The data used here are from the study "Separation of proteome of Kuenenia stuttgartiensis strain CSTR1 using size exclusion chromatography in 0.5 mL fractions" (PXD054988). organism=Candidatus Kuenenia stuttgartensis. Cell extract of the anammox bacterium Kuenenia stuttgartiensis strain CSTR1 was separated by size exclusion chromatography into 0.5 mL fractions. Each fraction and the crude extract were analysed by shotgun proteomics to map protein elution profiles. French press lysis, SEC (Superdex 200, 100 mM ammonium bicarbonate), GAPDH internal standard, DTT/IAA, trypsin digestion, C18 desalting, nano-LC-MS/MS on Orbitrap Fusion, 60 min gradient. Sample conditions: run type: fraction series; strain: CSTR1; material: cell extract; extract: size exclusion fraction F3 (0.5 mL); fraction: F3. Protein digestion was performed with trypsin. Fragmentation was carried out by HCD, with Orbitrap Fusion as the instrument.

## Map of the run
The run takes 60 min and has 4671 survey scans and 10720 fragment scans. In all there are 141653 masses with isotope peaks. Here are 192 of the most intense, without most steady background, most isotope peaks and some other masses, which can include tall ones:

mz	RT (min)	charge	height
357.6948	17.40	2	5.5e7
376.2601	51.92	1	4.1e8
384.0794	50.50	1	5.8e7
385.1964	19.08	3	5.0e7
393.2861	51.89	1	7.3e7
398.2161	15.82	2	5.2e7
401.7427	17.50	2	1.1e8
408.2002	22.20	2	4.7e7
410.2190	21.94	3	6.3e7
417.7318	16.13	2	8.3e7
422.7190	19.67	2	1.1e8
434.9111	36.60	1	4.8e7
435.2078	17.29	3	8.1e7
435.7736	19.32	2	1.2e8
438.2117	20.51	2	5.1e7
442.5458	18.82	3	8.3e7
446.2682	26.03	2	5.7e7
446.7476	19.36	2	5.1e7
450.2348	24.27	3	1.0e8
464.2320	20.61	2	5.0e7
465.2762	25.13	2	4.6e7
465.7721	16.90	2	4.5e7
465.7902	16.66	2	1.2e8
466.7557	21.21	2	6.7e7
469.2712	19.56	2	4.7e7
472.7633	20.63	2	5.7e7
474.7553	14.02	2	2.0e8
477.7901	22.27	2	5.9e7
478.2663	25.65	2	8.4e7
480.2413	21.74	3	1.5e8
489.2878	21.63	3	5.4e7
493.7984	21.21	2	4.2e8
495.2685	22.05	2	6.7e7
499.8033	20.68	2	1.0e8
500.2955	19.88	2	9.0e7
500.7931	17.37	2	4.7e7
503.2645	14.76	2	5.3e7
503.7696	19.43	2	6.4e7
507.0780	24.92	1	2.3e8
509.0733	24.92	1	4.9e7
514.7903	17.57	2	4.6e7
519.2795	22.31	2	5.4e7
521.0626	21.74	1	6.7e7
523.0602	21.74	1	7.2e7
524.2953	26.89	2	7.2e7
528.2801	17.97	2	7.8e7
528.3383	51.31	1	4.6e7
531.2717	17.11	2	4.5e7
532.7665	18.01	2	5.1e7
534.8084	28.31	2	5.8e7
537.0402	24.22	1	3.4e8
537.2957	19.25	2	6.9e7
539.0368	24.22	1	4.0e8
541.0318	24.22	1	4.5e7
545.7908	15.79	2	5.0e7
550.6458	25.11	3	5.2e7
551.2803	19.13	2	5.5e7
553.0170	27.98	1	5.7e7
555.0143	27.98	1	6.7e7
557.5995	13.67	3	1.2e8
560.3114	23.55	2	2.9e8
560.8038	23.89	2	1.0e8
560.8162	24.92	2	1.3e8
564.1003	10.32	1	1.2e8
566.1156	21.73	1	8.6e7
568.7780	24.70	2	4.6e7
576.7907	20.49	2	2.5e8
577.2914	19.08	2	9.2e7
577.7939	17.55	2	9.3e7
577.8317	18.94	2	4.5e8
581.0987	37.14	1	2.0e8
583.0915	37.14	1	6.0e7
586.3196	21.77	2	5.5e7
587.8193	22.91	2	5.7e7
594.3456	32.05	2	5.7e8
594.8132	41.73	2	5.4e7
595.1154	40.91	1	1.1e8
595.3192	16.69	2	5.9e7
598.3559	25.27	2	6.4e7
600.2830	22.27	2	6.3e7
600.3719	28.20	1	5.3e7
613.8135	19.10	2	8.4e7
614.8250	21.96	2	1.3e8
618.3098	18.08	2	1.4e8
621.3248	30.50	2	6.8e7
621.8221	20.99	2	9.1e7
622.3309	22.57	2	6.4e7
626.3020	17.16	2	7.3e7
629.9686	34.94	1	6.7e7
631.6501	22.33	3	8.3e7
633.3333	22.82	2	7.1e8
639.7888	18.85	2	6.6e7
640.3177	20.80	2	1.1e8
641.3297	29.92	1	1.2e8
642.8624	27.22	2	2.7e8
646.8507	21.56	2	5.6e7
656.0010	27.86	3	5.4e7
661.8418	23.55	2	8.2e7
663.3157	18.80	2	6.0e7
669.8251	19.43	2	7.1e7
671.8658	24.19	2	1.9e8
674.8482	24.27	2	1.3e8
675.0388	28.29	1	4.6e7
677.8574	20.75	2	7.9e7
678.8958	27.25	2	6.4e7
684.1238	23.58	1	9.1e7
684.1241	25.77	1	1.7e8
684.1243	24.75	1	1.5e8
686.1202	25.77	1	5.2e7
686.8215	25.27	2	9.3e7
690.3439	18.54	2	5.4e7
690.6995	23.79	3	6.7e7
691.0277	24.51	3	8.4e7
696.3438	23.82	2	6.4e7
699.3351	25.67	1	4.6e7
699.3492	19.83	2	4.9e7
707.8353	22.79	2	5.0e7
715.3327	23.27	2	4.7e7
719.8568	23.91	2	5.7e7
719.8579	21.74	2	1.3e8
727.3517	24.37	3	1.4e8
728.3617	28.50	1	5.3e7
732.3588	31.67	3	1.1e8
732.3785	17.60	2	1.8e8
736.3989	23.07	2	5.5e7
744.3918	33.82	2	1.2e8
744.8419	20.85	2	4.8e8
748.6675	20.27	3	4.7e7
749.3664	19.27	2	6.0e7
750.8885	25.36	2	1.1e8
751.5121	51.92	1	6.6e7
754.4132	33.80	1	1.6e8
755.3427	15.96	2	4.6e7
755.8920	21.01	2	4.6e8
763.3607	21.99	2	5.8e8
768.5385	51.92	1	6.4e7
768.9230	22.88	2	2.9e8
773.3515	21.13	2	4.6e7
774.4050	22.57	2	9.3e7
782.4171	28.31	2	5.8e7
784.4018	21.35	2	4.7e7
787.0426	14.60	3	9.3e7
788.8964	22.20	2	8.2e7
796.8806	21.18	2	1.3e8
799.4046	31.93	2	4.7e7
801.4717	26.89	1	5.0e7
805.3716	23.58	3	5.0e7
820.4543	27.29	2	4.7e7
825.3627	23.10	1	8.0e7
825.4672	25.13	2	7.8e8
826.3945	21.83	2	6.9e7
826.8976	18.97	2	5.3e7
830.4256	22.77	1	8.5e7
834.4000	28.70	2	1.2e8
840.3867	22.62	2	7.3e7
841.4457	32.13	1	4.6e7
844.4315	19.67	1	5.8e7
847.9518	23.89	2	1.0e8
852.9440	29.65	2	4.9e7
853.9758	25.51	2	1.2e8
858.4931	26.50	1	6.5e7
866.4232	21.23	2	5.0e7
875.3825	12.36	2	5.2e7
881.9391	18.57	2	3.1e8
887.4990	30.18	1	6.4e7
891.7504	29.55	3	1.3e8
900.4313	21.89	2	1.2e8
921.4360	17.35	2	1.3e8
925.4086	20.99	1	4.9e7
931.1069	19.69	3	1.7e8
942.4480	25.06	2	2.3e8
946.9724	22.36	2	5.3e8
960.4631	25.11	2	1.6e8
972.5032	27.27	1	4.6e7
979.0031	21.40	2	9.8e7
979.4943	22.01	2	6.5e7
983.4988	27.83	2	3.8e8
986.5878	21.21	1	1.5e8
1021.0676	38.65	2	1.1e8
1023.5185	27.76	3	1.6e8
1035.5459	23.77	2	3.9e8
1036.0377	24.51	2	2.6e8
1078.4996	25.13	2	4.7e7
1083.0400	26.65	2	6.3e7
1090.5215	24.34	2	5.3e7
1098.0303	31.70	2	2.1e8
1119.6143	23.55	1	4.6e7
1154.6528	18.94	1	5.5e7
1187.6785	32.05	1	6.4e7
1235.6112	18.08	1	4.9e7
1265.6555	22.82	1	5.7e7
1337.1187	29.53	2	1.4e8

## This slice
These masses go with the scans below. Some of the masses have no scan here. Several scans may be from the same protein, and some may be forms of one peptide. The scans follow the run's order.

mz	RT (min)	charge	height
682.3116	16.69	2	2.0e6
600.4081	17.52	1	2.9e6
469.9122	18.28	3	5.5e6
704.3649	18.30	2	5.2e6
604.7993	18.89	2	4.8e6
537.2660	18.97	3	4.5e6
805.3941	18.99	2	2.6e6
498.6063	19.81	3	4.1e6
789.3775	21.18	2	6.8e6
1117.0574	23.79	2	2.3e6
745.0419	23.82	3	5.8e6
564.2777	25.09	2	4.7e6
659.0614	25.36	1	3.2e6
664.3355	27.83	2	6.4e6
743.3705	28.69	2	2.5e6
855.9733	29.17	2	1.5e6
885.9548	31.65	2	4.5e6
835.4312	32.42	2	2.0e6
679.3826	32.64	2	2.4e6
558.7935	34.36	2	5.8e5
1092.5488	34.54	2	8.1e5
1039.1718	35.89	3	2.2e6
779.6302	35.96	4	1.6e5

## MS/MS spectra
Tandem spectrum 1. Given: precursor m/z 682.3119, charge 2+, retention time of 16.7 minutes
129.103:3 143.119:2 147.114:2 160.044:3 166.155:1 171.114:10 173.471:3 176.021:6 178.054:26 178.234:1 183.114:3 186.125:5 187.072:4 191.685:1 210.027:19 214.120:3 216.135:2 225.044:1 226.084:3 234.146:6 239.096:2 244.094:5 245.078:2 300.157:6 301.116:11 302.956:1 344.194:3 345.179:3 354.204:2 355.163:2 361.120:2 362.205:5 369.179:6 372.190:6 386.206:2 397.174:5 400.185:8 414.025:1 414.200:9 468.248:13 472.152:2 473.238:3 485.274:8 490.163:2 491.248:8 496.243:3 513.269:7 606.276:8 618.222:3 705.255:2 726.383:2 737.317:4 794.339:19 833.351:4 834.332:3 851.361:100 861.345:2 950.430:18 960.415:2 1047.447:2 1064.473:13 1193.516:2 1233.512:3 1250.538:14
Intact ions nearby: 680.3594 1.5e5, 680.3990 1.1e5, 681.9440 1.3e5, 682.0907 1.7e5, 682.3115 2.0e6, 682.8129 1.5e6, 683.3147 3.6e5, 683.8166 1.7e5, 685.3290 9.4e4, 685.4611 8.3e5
ID: IGENVGGMDEQSK
Probability: 0.99
Fragment matches:
147.11 → y1+
234.15 → y2+
362.21 → y3+
491.25 → y4+
606.28 → y5+
737.32 → y6+
794.34 → y7+
851.36 → y8+
950.43 → y9+
1064.47 → y10+
1193.52 → y11+
1250.54 → y12+
171.11 → b2+
300.16 → b3+
414.20 → b4+
513.27 → b5+
129.10 → y1-H2O+
216.14 → y2-H2O+
344.19 → y3-H2O+
345.18 → y3-NH3+
473.24 → y4-H2O+
833.35 → y8-H2O+
834.33 → y8-NH3+
1047.45 → y10-NH3+
1233.51 → y12-NH3+
397.17 → b4-NH3+
496.24 → b5-NH3+
143.12 → a2+
386.21 → a4+
485.27 → a5+
186.13 → int. NV-CO
187.07 → int. GE
214.12 → int. NV
226.08 → int. EN-H2O
244.09 → int. EN
245.08 → int. DE
301.12 → int. GEN
361.12 → int. GGMD
400.19 → int. GENV

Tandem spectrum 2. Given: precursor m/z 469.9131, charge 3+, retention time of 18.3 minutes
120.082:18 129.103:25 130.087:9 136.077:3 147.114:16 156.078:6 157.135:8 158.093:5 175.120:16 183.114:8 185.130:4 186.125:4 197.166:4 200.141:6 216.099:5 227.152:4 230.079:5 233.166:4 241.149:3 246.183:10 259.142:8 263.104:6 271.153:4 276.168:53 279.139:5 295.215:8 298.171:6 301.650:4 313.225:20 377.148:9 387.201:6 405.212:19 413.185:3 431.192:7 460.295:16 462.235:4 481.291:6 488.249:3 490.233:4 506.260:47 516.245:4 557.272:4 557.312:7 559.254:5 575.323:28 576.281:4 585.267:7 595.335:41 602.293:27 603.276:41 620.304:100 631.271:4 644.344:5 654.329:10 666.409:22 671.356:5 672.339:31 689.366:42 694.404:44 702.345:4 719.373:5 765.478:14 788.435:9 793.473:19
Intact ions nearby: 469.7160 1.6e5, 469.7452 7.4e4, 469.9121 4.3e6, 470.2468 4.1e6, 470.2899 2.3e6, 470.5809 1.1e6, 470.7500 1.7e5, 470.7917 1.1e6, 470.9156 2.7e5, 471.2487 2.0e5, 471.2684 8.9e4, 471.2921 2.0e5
ID: KAIFDNVNTETR
Probability: 0.99
Fragment matches:
175.12 → y1+
276.17 → y2+
405.21 → y3+
506.26 → y4+
620.30 → y5+
719.37 → y6+
200.14 → b2+
313.23 → b3+
460.30 → b4+
575.32 → b5+
689.37 → b6+
788.44 → b7+
158.09 → y1-NH3+
259.14 → y2-NH3+
387.20 → y3-H2O+
488.25 → y4-H2O+
602.29 → y5-H2O+
603.28 → y5-NH3+
301.65 → y5-H2O++
702.35 → y6-NH3+
183.11 → b2-NH3+
295.22 → b3-H2O+
557.31 → b5-H2O+
671.36 → b6-H2O+
672.34 → b6-NH3+
157.14 → int. AI-CO
185.13 → int. AI
216.10 → int. NT
230.08 → int. DN
263.10 → int. FD
377.15 → int. FDN
490.23 → int. IFDN
120.08 → immonium F

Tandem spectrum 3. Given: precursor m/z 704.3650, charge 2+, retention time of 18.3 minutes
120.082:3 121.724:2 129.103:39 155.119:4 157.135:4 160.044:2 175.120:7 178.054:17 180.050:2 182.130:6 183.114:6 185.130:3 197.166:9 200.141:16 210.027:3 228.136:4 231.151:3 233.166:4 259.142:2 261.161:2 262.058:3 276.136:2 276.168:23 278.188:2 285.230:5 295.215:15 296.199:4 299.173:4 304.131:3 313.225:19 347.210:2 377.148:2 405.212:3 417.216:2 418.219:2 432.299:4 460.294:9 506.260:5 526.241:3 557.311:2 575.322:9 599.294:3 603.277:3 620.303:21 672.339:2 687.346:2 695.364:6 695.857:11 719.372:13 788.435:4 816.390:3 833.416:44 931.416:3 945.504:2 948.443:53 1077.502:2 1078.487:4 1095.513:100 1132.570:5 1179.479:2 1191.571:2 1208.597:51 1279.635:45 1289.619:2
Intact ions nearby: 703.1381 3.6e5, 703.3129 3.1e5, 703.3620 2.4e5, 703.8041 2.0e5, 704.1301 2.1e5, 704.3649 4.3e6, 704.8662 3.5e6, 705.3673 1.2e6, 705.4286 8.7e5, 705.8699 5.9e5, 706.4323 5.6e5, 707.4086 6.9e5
Same neutral mass as scan 2, in a different charge state and at about the same time. Recurring here: that scan's b5+, b7+, y1+, y2+, y3+, y4+, y5+ and y6+.
ID: KAIFDNVNTETR
Probability: 0.99
Fragment matches:
175.12 → y1+
276.17 → y2+
405.21 → y3+
506.26 → y4+
620.30 → y5+
719.37 → y6+
833.42 → y7+
417.22 → y7++
948.44 → y8+
1095.51 → y9+
1208.60 → y10+
1279.64 → y11+
200.14 → b2+
313.23 → b3+
460.29 → b4+
575.32 → b5+
788.44 → b7+
1132.57 → b10+
259.14 → y2-NH3+
603.28 → y5-NH3+
816.39 → y7-NH3+
931.42 → y8-NH3+
1077.50 → y9-H2O+
1078.49 → y9-NH3+
1191.57 → y10-NH3+
182.13 → b2-H2O+
183.11 → b2-NH3+
295.22 → b3-H2O+
296.20 → b3-NH3+
557.31 → b5-H2O+
672.34 → b6-NH3+
285.23 → a3+
432.30 → a4+
695.36 → p-H2O++
695.86 → p-NH3++
157.14 → int. AI-CO
185.13 → int. AI
233.17 → int. IF-CO
261.16 → int. IF
377.15 → int. FDN
120.08 → immonium F

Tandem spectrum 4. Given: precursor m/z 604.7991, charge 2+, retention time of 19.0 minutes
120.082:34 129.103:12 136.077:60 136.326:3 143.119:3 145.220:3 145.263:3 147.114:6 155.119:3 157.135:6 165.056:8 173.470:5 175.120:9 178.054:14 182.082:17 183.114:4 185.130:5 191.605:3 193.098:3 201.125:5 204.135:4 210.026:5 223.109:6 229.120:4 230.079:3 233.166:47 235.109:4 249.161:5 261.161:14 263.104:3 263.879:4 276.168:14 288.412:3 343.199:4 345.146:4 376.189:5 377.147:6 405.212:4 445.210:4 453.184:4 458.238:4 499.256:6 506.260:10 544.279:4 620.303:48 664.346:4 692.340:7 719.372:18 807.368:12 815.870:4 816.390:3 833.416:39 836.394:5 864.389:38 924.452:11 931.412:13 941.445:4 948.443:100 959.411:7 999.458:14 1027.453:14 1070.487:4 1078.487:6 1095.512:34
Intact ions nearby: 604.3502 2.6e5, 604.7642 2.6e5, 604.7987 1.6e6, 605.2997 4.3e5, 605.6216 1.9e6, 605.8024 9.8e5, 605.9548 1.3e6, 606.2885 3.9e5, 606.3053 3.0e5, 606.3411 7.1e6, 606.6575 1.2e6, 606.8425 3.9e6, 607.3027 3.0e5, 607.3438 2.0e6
Compared with scan 3, this peptide measures about 199.13 Da lighter. Shared peaks include that scan's y2+, y3+, y4+, y5+, y6+, y7+, y8+ and y9+. Moved by the same mass: that scan's b4+ to 261.16 (b2+ here), b5+ to 376.19 (b3+ here).
ID: IFDNVNTETR
Probability: 0.99
Fragment matches:
175.12 → y1+
276.17 → y2+
405.21 → y3+
506.26 → y4+
620.30 → y5+
719.37 → y6+
833.42 → y7+
948.44 → y8+
1095.51 → y9+
261.16 → b2+
376.19 → b3+
816.39 → y7-NH3+
931.41 → y8-NH3+
1078.49 → y9-NH3+
233.17 → a2+
230.08 → int. DN
235.11 → int. FD-CO
263.10 → int. FD
377.15 → int. FDN
120.08 → immonium F

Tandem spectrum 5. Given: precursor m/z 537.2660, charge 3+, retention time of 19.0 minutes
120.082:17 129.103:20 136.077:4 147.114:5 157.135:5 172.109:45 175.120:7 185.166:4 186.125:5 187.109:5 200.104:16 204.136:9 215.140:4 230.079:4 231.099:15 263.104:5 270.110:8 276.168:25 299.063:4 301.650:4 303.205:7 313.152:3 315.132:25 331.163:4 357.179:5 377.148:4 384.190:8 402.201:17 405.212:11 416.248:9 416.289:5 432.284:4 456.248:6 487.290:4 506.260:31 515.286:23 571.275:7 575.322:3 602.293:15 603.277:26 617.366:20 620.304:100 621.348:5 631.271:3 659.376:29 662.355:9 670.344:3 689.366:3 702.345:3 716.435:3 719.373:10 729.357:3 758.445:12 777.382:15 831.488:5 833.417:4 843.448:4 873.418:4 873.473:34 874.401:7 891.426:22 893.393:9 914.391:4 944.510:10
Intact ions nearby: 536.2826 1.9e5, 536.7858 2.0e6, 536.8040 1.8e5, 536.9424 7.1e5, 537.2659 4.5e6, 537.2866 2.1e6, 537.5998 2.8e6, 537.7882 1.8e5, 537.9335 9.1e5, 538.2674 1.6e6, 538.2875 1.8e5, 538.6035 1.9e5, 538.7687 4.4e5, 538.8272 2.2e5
Compared with scan 2, the neutral mass is about 202.06 Da heavier. Shared peaks include that scan's y1+, y2+, y3+, y4+, y5+ and y6+. Shifted by that mass: that scan's b2+ to 402.20 (b4+ here), b3+ to 515.29 (b5+ here), b4+ to 662.36 (b6+ here), b5+ to 777.38 (b7+ here), b6+ to 891.43 (b8+ here).
ID: SDKAIFDNVNTETR
Probability: 0.99
Fragment matches:
175.12 → y1+
276.17 → y2+
405.21 → y3+
506.26 → y4+
620.30 → y5+
719.37 → y6+
833.42 → y7+
331.16 → b3+
402.20 → b4+
515.29 → b5+
662.36 → b6+
777.38 → b7+
891.43 → b8+
602.29 → y5-H2O+
603.28 → y5-NH3+
301.65 → y5-H2O++
702.35 → y6-NH3+
313.15 → b3-H2O+
384.19 → b4-H2O+
873.42 → b8-H2O+
874.40 → b8-NH3+
487.29 → a5+
230.08 → int. DN
231.10 → int. TE
263.10 → int. FD
377.15 → int. FDN
120.08 → immonium F

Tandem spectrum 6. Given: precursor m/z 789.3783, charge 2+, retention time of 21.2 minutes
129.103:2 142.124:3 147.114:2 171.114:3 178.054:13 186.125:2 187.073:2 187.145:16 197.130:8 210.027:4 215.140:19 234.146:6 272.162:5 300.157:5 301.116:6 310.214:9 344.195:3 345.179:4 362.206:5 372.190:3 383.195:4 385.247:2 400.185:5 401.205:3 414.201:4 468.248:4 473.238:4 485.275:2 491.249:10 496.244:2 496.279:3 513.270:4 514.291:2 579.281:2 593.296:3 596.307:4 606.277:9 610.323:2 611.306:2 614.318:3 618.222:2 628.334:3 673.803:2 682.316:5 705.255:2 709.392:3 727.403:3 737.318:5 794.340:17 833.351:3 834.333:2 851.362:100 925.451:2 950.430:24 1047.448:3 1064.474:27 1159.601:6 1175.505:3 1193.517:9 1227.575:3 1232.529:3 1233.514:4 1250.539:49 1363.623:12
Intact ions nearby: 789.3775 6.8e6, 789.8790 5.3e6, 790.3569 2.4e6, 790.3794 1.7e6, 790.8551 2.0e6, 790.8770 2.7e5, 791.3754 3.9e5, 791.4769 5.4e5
Against scan 1, this peptide measures about 214.13 Da heavier. Recurring here: scan 1's y5+, y6+, y7+, y8+, y9+, y10+, y11+ and y12+. Shifted by that mass: that scan's b2+ to 385.25 (b4+ here), b3+ to 514.29 (b5+ here), b4+ to 628.33 (b6+ here), b5+ to 727.40 (b7+ here).
ID: LTIGENVGGMDEQSK
Probability: 0.99
Fragment matches:
147.11 → y1+
234.15 → y2+
362.21 → y3+
491.25 → y4+
606.28 → y5+
737.32 → y6+
794.34 → y7+
851.36 → y8+
950.43 → y9+
1064.47 → y10+
1193.52 → y11+
1250.54 → y12+
1363.62 → y13+
682.32 → y13++
215.14 → b2+
385.25 → b4+
514.29 → b5+
628.33 → b6+
727.40 → b7+
129.10 → y1-H2O+
344.20 → y3-H2O+
345.18 → y3-NH3+
473.24 → y4-H2O+
833.35 → y8-H2O+
834.33 → y8-NH3+
1047.45 → y10-NH3+
1175.51 → y11-H2O+
1232.53 → y12-H2O+
1233.51 → y12-NH3+
673.80 → y13-NH3++
197.13 → b2-H2O+
310.21 → b3-H2O+
496.28 → b5-H2O+
610.32 → b6-H2O+
611.31 → b6-NH3+
709.39 → b7-H2O+
187.15 → a2+
171.11 → int. IG
187.07 → int. GE
272.16 → int. TIG
300.16 → int. IGE
301.12 → int. GEN
400.19 → int. GENV
401.21 → int. TIGE
414.20 → int. IGEN

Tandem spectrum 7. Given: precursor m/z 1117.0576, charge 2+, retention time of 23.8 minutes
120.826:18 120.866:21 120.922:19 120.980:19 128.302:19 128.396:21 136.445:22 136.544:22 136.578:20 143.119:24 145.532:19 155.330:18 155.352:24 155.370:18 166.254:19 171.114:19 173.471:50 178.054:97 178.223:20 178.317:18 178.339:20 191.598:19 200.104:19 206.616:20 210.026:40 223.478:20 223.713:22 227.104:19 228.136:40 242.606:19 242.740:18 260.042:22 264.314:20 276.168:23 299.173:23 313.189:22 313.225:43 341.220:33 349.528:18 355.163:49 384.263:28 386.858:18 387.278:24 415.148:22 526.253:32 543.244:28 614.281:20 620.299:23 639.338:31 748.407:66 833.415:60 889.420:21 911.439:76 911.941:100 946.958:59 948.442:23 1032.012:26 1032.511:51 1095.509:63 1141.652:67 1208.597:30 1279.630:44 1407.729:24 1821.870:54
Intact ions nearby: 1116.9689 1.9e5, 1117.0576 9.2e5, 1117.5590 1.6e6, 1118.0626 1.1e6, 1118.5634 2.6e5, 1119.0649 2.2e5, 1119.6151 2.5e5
Relative to scan 5, this peptide measures about 623.32 Da heavier. Recurring here: scan 5's y2+, y5+ and y7+.
ID: AVGIAPDSDKAIFDNVNTETR
Probability: 0.99
Fragment matches:
276.17 → y2+
620.30 → y5+
833.42 → y7+
948.44 → y8+
1095.51 → y9+
1208.60 → y10+
1279.63 → y11+
1407.73 → y12+
1821.87 → y16+
911.44 → y16++
946.96 → y17++
1032.01 → y19++
171.11 → b2+
228.14 → b3+
341.22 → b4+
143.12 → a2+
313.23 → a4+
415.15 → int. PDSD
543.24 → int. PDSDK
614.28 → int. PDSDKA
911.94 → y16++ M+1
1032.51 → y19++ M+1

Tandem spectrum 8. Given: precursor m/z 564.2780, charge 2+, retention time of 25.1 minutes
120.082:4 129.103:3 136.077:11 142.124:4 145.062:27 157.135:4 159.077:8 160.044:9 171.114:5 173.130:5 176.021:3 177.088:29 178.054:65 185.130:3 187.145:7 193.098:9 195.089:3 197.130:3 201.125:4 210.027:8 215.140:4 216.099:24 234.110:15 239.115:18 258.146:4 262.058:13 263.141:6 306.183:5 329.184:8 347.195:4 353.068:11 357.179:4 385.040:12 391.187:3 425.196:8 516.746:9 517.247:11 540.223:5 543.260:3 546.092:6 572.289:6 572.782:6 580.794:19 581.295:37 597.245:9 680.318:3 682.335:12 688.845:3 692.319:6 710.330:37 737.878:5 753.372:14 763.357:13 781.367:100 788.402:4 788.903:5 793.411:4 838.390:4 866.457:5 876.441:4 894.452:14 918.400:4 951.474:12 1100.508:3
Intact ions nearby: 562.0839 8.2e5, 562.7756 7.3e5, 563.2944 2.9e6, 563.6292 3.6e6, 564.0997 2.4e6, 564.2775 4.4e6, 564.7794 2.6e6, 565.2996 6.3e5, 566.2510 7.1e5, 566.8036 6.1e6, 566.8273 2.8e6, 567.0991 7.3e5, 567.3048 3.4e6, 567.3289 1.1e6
ID: THWDGLAIGSA
Probability: 0.99
Fragment matches:
177.09 → y2+
234.11 → y3+
347.20 → y4+
239.12 → b2+
425.20 → b3+
540.22 → b4+
597.25 → b5+
710.33 → b6+
781.37 → b7+
391.19 → b7++
894.45 → b8+
951.47 → b9+
159.08 → y2-H2O+
216.10 → y3-H2O+
329.18 → y4-H2O+
692.32 → b6-H2O+
763.36 → b7-H2O+
876.44 → b8-H2O+
682.34 → a6+
753.37 → a7+
866.46 → a8+
145.06 → int. GS
157.14 → int. LA-CO
171.11 → int. GL
185.13 → int. LA
258.15 → int. IGS
357.18 → int. DGLA

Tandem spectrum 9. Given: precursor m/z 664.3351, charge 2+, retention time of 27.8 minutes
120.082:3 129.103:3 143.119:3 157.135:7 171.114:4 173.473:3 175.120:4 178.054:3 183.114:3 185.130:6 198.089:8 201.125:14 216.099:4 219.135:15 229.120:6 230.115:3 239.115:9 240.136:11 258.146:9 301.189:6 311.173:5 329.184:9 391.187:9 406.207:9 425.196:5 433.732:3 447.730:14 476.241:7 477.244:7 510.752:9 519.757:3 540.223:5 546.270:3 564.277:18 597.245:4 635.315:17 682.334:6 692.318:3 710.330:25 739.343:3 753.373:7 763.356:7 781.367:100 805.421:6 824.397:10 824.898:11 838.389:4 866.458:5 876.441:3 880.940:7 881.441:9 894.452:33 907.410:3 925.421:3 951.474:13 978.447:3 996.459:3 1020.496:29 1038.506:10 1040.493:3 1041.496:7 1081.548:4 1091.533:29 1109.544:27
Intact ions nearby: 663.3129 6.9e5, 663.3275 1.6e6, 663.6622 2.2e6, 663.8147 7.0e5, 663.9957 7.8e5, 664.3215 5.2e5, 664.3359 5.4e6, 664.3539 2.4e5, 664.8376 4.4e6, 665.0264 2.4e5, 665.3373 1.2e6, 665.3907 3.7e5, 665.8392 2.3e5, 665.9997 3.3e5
Relative to scan 8, the neutral mass is about 200.11 Da heavier. The peaks in common include scan 8's b3+, b4+, b5+, b6+, b7+, b7++, b8+ and b9+.
ID: THWDGLAIGSAIS
Probability: 0.99
Fragment matches:
219.14 → y2+
239.12 → b2+
425.20 → b3+
540.22 → b4+
597.25 → b5+
710.33 → b6+
781.37 → b7+
391.19 → b7++
894.45 → b8+
447.73 → b8++
951.47 → b9+
476.24 → b9++
1038.51 → b10+
519.76 → b10++
1109.54 → b11+
201.13 → y2-H2O+
692.32 → b6-H2O+
763.36 → b7-H2O+
876.44 → b8-H2O+
1020.50 → b10-H2O+
510.75 → b10-H2O++
1091.53 → b11-H2O+
546.27 → b11-H2O++
682.33 → a6+
753.37 → a7+
866.46 → a8+
1081.55 → a11+
143.12 → int. GL-CO
157.14 → int. LA-CO
171.11 → int. GL
185.13 → int. LA
198.09 → int. GSA-H2O
216.10 → int. GSA
240.14 → int. IGS-H2O
258.15 → int. IGS
329.18 → int. AIGS

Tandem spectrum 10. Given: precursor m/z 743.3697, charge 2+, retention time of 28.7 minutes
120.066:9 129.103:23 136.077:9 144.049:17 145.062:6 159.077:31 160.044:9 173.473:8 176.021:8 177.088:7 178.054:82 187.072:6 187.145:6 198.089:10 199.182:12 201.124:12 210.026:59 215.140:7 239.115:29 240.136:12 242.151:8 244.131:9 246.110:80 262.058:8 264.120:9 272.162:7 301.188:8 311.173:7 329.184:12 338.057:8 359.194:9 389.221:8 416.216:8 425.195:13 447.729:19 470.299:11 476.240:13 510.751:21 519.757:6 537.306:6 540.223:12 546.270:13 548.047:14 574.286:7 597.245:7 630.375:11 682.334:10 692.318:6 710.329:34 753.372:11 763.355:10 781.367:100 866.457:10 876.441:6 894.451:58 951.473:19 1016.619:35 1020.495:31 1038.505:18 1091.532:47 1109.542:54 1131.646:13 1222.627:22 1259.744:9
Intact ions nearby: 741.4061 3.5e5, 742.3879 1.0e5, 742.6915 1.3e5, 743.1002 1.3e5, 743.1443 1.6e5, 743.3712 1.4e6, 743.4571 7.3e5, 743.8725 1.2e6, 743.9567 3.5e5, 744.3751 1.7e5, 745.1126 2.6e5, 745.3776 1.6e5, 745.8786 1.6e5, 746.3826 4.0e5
Against scan 9, the neutral mass is about 158.07 Da heavier. The peaks in common include that scan's b7+, b8+, b8++, b9+, b9++, b10+, b10++ and b11+.
ID: THWDGLAIGSAISGT
Probability: 0.99
Fragment matches:
120.07 → y1+
177.09 → y2+
264.12 → y3+
239.12 → b2+
425.20 → b3+
540.22 → b4+
597.25 → b5+
710.33 → b6+
781.37 → b7+
894.45 → b8+
447.73 → b8++
951.47 → b9+
476.24 → b9++
1038.51 → b10+
519.76 → b10++
1109.54 → b11+
1222.63 → b12+
159.08 → y2-H2O+
246.11 → y3-H2O+
359.19 → y4-H2O+
574.29 → y7-H2O+
692.32 → b6-H2O+
763.36 → b7-H2O+
876.44 → b8-H2O+
1020.50 → b10-H2O+
510.75 → b10-H2O++
1091.53 → b11-H2O+
546.27 → b11-H2O++
682.33 → a6+
753.37 → a7+
866.46 → a8+
145.06 → int. GS
201.12 → int. IS
242.15 → int. GLA
272.16 → int. SAI
329.18 → int. AIGS

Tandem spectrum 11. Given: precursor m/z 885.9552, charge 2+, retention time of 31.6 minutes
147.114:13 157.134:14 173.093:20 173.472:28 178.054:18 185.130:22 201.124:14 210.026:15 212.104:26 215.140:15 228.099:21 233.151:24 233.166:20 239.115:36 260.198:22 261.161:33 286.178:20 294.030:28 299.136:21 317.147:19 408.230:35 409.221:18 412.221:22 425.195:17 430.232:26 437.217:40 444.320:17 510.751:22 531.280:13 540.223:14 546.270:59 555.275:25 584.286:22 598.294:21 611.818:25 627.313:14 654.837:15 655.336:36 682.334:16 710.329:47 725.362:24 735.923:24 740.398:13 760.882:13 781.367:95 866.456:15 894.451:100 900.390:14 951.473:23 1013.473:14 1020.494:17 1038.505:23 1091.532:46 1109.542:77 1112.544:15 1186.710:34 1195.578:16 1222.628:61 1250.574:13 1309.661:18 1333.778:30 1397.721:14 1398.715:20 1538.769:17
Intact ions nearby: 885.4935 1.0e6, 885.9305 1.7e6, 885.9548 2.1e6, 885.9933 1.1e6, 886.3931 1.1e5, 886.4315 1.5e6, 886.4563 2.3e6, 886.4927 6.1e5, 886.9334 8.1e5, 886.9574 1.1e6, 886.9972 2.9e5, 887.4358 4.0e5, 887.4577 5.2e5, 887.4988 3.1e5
Against scan 10, this peptide measures about 285.17 Da heavier. The peaks in common include that scan's b4+, b6+, b7+, b8+, b9+, b10+, b11+ and b12+.
ID: THWDGLAIGSAISGTALT
Probability: 0.99
Fragment matches:
233.15 → y2+
239.12 → b2+
425.20 → b3+
540.22 → b4+
710.33 → b6+
781.37 → b7+
894.45 → b8+
951.47 → b9+
1038.51 → b10+
1109.54 → b11+
555.28 → b11++
1222.63 → b12+
611.82 → b12++
1309.66 → b13+
655.34 → b13++
1538.77 → b16+
215.14 → y2-H2O+
286.18 → y3-H2O+
531.28 → y6-H2O+
1020.49 → b10-H2O+
510.75 → b10-H2O++
1091.53 → b11-H2O+
546.27 → b11-H2O++
725.36 → b15-H2O++
760.88 → b16-H2O++
682.33 → a6+
866.46 → a8+
157.13 → int. LA-CO
173.09 → int. TA
185.13 → int. LA
201.12 → int. IS
317.15 → int. SGTA

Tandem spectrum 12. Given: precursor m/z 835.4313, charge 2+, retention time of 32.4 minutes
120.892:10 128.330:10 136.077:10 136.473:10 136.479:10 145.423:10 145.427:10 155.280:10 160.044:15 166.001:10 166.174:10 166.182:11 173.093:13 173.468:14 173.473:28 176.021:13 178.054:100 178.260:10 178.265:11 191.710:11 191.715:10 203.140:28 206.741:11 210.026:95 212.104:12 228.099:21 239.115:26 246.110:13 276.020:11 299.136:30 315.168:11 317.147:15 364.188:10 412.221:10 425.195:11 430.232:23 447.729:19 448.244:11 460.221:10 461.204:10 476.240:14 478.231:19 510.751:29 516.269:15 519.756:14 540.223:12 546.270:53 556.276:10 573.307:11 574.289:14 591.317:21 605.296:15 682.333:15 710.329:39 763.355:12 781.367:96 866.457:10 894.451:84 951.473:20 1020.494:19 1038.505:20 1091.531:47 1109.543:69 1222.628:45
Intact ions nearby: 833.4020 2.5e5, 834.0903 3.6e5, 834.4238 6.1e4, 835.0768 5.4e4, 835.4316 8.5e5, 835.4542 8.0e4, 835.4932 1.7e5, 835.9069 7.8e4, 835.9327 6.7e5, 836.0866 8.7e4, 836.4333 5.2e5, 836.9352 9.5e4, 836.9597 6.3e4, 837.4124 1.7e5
Relative to scan 11, the neutral mass is about 101.05 Da lighter. Recurring here: that scan's b4+, b6+, b7+, b8+, b9+, b10+, b11+ and b12+.
ID: THWDGLAIGSAISGTAL
Probability: 0.99
Fragment matches:
203.14 → y2+
448.24 → y5+
239.12 → b2+
425.20 → b3+
540.22 → b4+
710.33 → b6+
781.37 → b7+
894.45 → b8+
447.73 → b8++
951.47 → b9+
476.24 → b9++
1038.51 → b10+
519.76 → b10++
1109.54 → b11+
1222.63 → b12+
430.23 → y5-H2O+
763.36 → b7-H2O+
1020.49 → b10-H2O+
510.75 → b10-H2O++
1091.53 → b11-H2O+
546.27 → b11-H2O++
682.33 → a6+
866.46 → a8+
173.09 → int. TA
228.10 → int. SGT-H2O
246.11 → int. SGT
317.15 → int. SGTA

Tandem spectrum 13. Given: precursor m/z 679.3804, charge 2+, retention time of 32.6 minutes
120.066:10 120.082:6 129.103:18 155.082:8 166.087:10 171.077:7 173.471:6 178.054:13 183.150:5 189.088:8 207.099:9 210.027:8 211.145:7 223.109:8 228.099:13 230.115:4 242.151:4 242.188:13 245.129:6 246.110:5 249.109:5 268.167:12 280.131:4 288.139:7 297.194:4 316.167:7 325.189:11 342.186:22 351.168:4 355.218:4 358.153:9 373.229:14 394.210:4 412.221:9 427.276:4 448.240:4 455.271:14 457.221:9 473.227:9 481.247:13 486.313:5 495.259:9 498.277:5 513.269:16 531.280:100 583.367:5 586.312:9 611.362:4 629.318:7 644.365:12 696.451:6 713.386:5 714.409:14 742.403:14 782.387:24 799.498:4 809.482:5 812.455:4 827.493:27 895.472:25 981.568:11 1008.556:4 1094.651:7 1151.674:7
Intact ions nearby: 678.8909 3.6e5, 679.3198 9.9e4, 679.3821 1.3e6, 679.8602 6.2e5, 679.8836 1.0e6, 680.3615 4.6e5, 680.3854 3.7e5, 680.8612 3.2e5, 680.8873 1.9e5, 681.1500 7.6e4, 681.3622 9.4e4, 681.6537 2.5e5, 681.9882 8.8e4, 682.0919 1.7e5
ID: LKMPIMIPGLGST
Probability: 0.99
Fragment matches:
120.07 → y1+
207.10 → y2+
531.28 → y6+
644.37 → y7+
242.19 → b2+
373.23 → b3+
583.37 → b5+
714.41 → b6+
827.49 → b7+
981.57 → b9+
1094.65 → b10+
1151.67 → b11+
189.09 → y2-H2O+
246.11 → y3-H2O+
513.27 → y6-H2O+
355.22 → b3-H2O+
809.48 → b7-H2O+
799.50 → a7+
268.17 → int. IPG
325.19 → int. PGLG
342.19 → int. MPI
412.22 → int. PGLGS
455.27 → int. PIMI
473.23 → int. MPIM

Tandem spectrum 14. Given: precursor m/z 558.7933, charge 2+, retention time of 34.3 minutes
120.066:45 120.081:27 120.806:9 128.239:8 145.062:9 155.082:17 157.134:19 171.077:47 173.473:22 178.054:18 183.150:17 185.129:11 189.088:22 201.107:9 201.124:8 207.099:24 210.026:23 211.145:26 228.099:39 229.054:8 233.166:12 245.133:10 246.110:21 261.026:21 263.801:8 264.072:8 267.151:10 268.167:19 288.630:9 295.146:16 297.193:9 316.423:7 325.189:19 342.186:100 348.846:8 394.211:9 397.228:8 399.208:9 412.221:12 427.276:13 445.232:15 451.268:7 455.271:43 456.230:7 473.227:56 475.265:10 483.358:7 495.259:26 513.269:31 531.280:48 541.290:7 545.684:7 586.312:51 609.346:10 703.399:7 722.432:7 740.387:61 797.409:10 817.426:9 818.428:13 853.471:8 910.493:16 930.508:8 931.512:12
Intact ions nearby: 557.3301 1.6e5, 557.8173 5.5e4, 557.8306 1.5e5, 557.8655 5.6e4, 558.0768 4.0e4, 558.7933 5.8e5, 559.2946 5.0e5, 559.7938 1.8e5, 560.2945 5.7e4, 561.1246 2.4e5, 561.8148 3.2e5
Relative to scan 13, this peptide measures about 241.17 Da lighter. The peaks in common include that scan's y1+, y2+ and y6+. Shifted by that mass: that scan's b5+ to 342.19 (b3+ here), b6+ to 473.23 (b4+ here), b7+ to 586.31 (b5+ here), b9+ to 740.39 (b7+ here), b10+ to 853.47 (b8+ here).
ID: MPIMIPGLGST
Probability: 0.99
Fragment matches:
120.07 → y1+
207.10 → y2+
531.28 → y6+
342.19 → b3+
473.23 → b4+
586.31 → b5+
740.39 → b7+
853.47 → b8+
910.49 → b9+
189.09 → y2-H2O+
246.11 → y3-H2O+
513.27 → y6-H2O+
201.11 → a2+
445.23 → a4+
145.06 → int. GS
155.08 → int. PG
183.15 → int. PI-CO
211.15 → int. PI
245.13 → int. IM
268.17 → int. IPG
325.19 → int. PGLG
399.21 → int. MIPG
412.22 → int. PGLGS
455.27 → int. PIMI
609.35 → int. PIMIPG

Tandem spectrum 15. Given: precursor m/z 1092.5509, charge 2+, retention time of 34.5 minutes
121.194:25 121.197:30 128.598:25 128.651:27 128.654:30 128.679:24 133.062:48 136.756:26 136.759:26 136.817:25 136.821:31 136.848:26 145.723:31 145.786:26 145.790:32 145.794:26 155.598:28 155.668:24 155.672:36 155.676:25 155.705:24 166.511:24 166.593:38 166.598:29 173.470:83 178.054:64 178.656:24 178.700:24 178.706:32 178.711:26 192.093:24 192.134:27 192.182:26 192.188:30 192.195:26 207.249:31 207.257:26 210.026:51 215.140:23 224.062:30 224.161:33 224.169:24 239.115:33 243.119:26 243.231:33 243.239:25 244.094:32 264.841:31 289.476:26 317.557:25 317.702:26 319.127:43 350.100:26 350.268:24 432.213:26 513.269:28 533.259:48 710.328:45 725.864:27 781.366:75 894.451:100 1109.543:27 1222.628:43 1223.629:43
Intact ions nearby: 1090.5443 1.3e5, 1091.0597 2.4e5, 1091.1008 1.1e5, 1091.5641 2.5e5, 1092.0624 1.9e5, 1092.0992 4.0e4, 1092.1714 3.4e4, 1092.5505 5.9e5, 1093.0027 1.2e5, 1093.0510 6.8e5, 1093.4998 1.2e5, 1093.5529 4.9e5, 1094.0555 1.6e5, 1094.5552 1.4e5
Against scan 11, this peptide measures about 413.19 Da heavier. Shared peaks include scan 11's b2+, b6+, b7+, b8+, b11+ and b12+.
ID: THWDGLAIGSAISGTALTIGEN
Probability: 0.90
Fragment matches:
133.06 → y1+
319.13 → y3+
432.21 → y4+
533.26 → y5+
239.12 → b2+
710.33 → b6+
781.37 → b7+
894.45 → b8+
1109.54 → b11+
1222.63 → b12+
244.09 → y2-H2O+
1223.63 → b12+ M+1

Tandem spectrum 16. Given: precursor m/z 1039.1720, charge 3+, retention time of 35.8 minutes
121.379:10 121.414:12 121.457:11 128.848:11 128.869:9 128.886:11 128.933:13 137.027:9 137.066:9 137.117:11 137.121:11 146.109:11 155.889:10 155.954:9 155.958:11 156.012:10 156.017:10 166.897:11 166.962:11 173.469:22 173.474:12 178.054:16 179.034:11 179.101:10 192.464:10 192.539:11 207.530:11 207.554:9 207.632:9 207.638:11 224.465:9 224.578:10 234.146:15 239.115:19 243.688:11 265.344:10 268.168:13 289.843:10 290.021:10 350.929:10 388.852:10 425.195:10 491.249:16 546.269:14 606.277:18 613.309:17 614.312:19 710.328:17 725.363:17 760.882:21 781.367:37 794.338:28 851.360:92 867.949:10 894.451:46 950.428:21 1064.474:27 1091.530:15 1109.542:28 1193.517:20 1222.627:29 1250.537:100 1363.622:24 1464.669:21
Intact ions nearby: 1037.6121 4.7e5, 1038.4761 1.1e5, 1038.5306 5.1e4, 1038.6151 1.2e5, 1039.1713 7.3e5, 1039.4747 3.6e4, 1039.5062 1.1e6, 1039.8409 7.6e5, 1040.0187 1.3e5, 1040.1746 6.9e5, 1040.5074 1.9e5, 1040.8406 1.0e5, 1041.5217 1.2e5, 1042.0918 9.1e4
Against scan 15, this peptide measures about 931.41 Da heavier. The peaks in common include scan 15's b2+, b6+, b7+, b8+, b11+ and b12+. Moved by the same mass: scan 15's y1+ to 1064.47 (y10+ here), y3+ to 1250.54 (y12+ here), y4+ to 1363.62 (y13+ here), y5+ to 1464.67 (y14+ here).
ID: THWDGLAIGSAISGTALTIGENVGGMDEQSK
Probability: 0.99
Fragment matches:
234.15 → y2+
491.25 → y4+
606.28 → y5+
794.34 → y7+
851.36 → y8+
950.43 → y9+
1064.47 → y10+
1193.52 → y11+
1250.54 → y12+
1363.62 → y13+
1464.67 → y14+
239.12 → b2+
425.20 → b3+
710.33 → b6+
781.37 → b7+
894.45 → b8+
1109.54 → b11+
1222.63 → b12+
1091.53 → b11-H2O+
546.27 → b11-H2O++
725.36 → b15-H2O++
760.88 → b16-H2O++
867.95 → b18-H2O++

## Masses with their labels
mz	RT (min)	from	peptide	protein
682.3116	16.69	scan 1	IGENVGGMDEQSK	Glutamate synthase (NADPH) large chain (Q1Q3W5)
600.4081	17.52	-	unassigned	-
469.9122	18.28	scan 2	KAIFDNVNTETR	Glutamate synthase (NADPH) large chain (Q1Q3W5)
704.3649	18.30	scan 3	KAIFDNVNTETR	Glutamate synthase (NADPH) large chain (Q1Q3W5)
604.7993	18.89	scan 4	IFDNVNTETR	Glutamate synthase (NADPH) large chain (Q1Q3W5)
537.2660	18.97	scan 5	SDKAIFDNVNTETR	Glutamate synthase (NADPH) large chain (Q1Q3W5)
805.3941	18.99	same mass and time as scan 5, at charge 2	SDKAIFDNVNTETR	Glutamate synthase (NADPH) large chain (Q1Q3W5)
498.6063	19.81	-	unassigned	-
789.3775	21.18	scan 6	LTIGENVGGMDEQSK	Glutamate synthase (NADPH) large chain (Q1Q3W5)
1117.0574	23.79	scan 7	AVGIAPDSDKAIFDNVNTETR	Glutamate synthase (NADPH) large chain (Q1Q3W5)
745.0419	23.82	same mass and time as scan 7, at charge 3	AVGIAPDSDKAIFDNVNTETR	Glutamate synthase (NADPH) large chain (Q1Q3W5)
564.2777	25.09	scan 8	THWDGLAIGSA	Glutamate synthase (NADPH) large chain (Q1Q3W5)
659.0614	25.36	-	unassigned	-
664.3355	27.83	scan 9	THWDGLAIGSAIS	Glutamate synthase (NADPH) large chain (Q1Q3W5)
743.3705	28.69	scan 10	THWDGLAIGSAISGT	Glutamate synthase (NADPH) large chain (Q1Q3W5)
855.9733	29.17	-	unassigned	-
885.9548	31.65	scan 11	THWDGLAIGSAISGTALT	Glutamate synthase (NADPH) large chain (Q1Q3W5)
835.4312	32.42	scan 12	THWDGLAIGSAISGTAL	Glutamate synthase (NADPH) large chain (Q1Q3W5)
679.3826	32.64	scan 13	LKMPIMIPGLGST	Glutamate synthase (NADPH) large chain (Q1Q3W5)
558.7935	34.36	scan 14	MPIMIPGLGST	Glutamate synthase (NADPH) large chain (Q1Q3W5)
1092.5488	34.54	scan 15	THWDGLAIGSAISGTALTIGEN	Glutamate synthase (NADPH) large chain (Q1Q3W5)
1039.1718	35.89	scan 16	THWDGLAIGSAISGTALTIGENVGGMDEQSK	Glutamate synthase (NADPH) large chain (Q1Q3W5)
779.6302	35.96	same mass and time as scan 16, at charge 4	THWDGLAIGSAISGTALTIGENVGGMDEQSK	Glutamate synthase (NADPH) large chain (Q1Q3W5)

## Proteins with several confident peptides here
- Scans 1, 2, 3, 4, 5, 6, 7, 8, 9, 10, 11, 12, 13, 14, 15 and 16: 15 peptides of Glutamate synthase (NADPH) large chain (KsCSTR_24380, Q1Q3W5, Kuenenia stuttgartiensis). These scans cover residues 85-105, 114-126 and 131-161 of its 579 residues.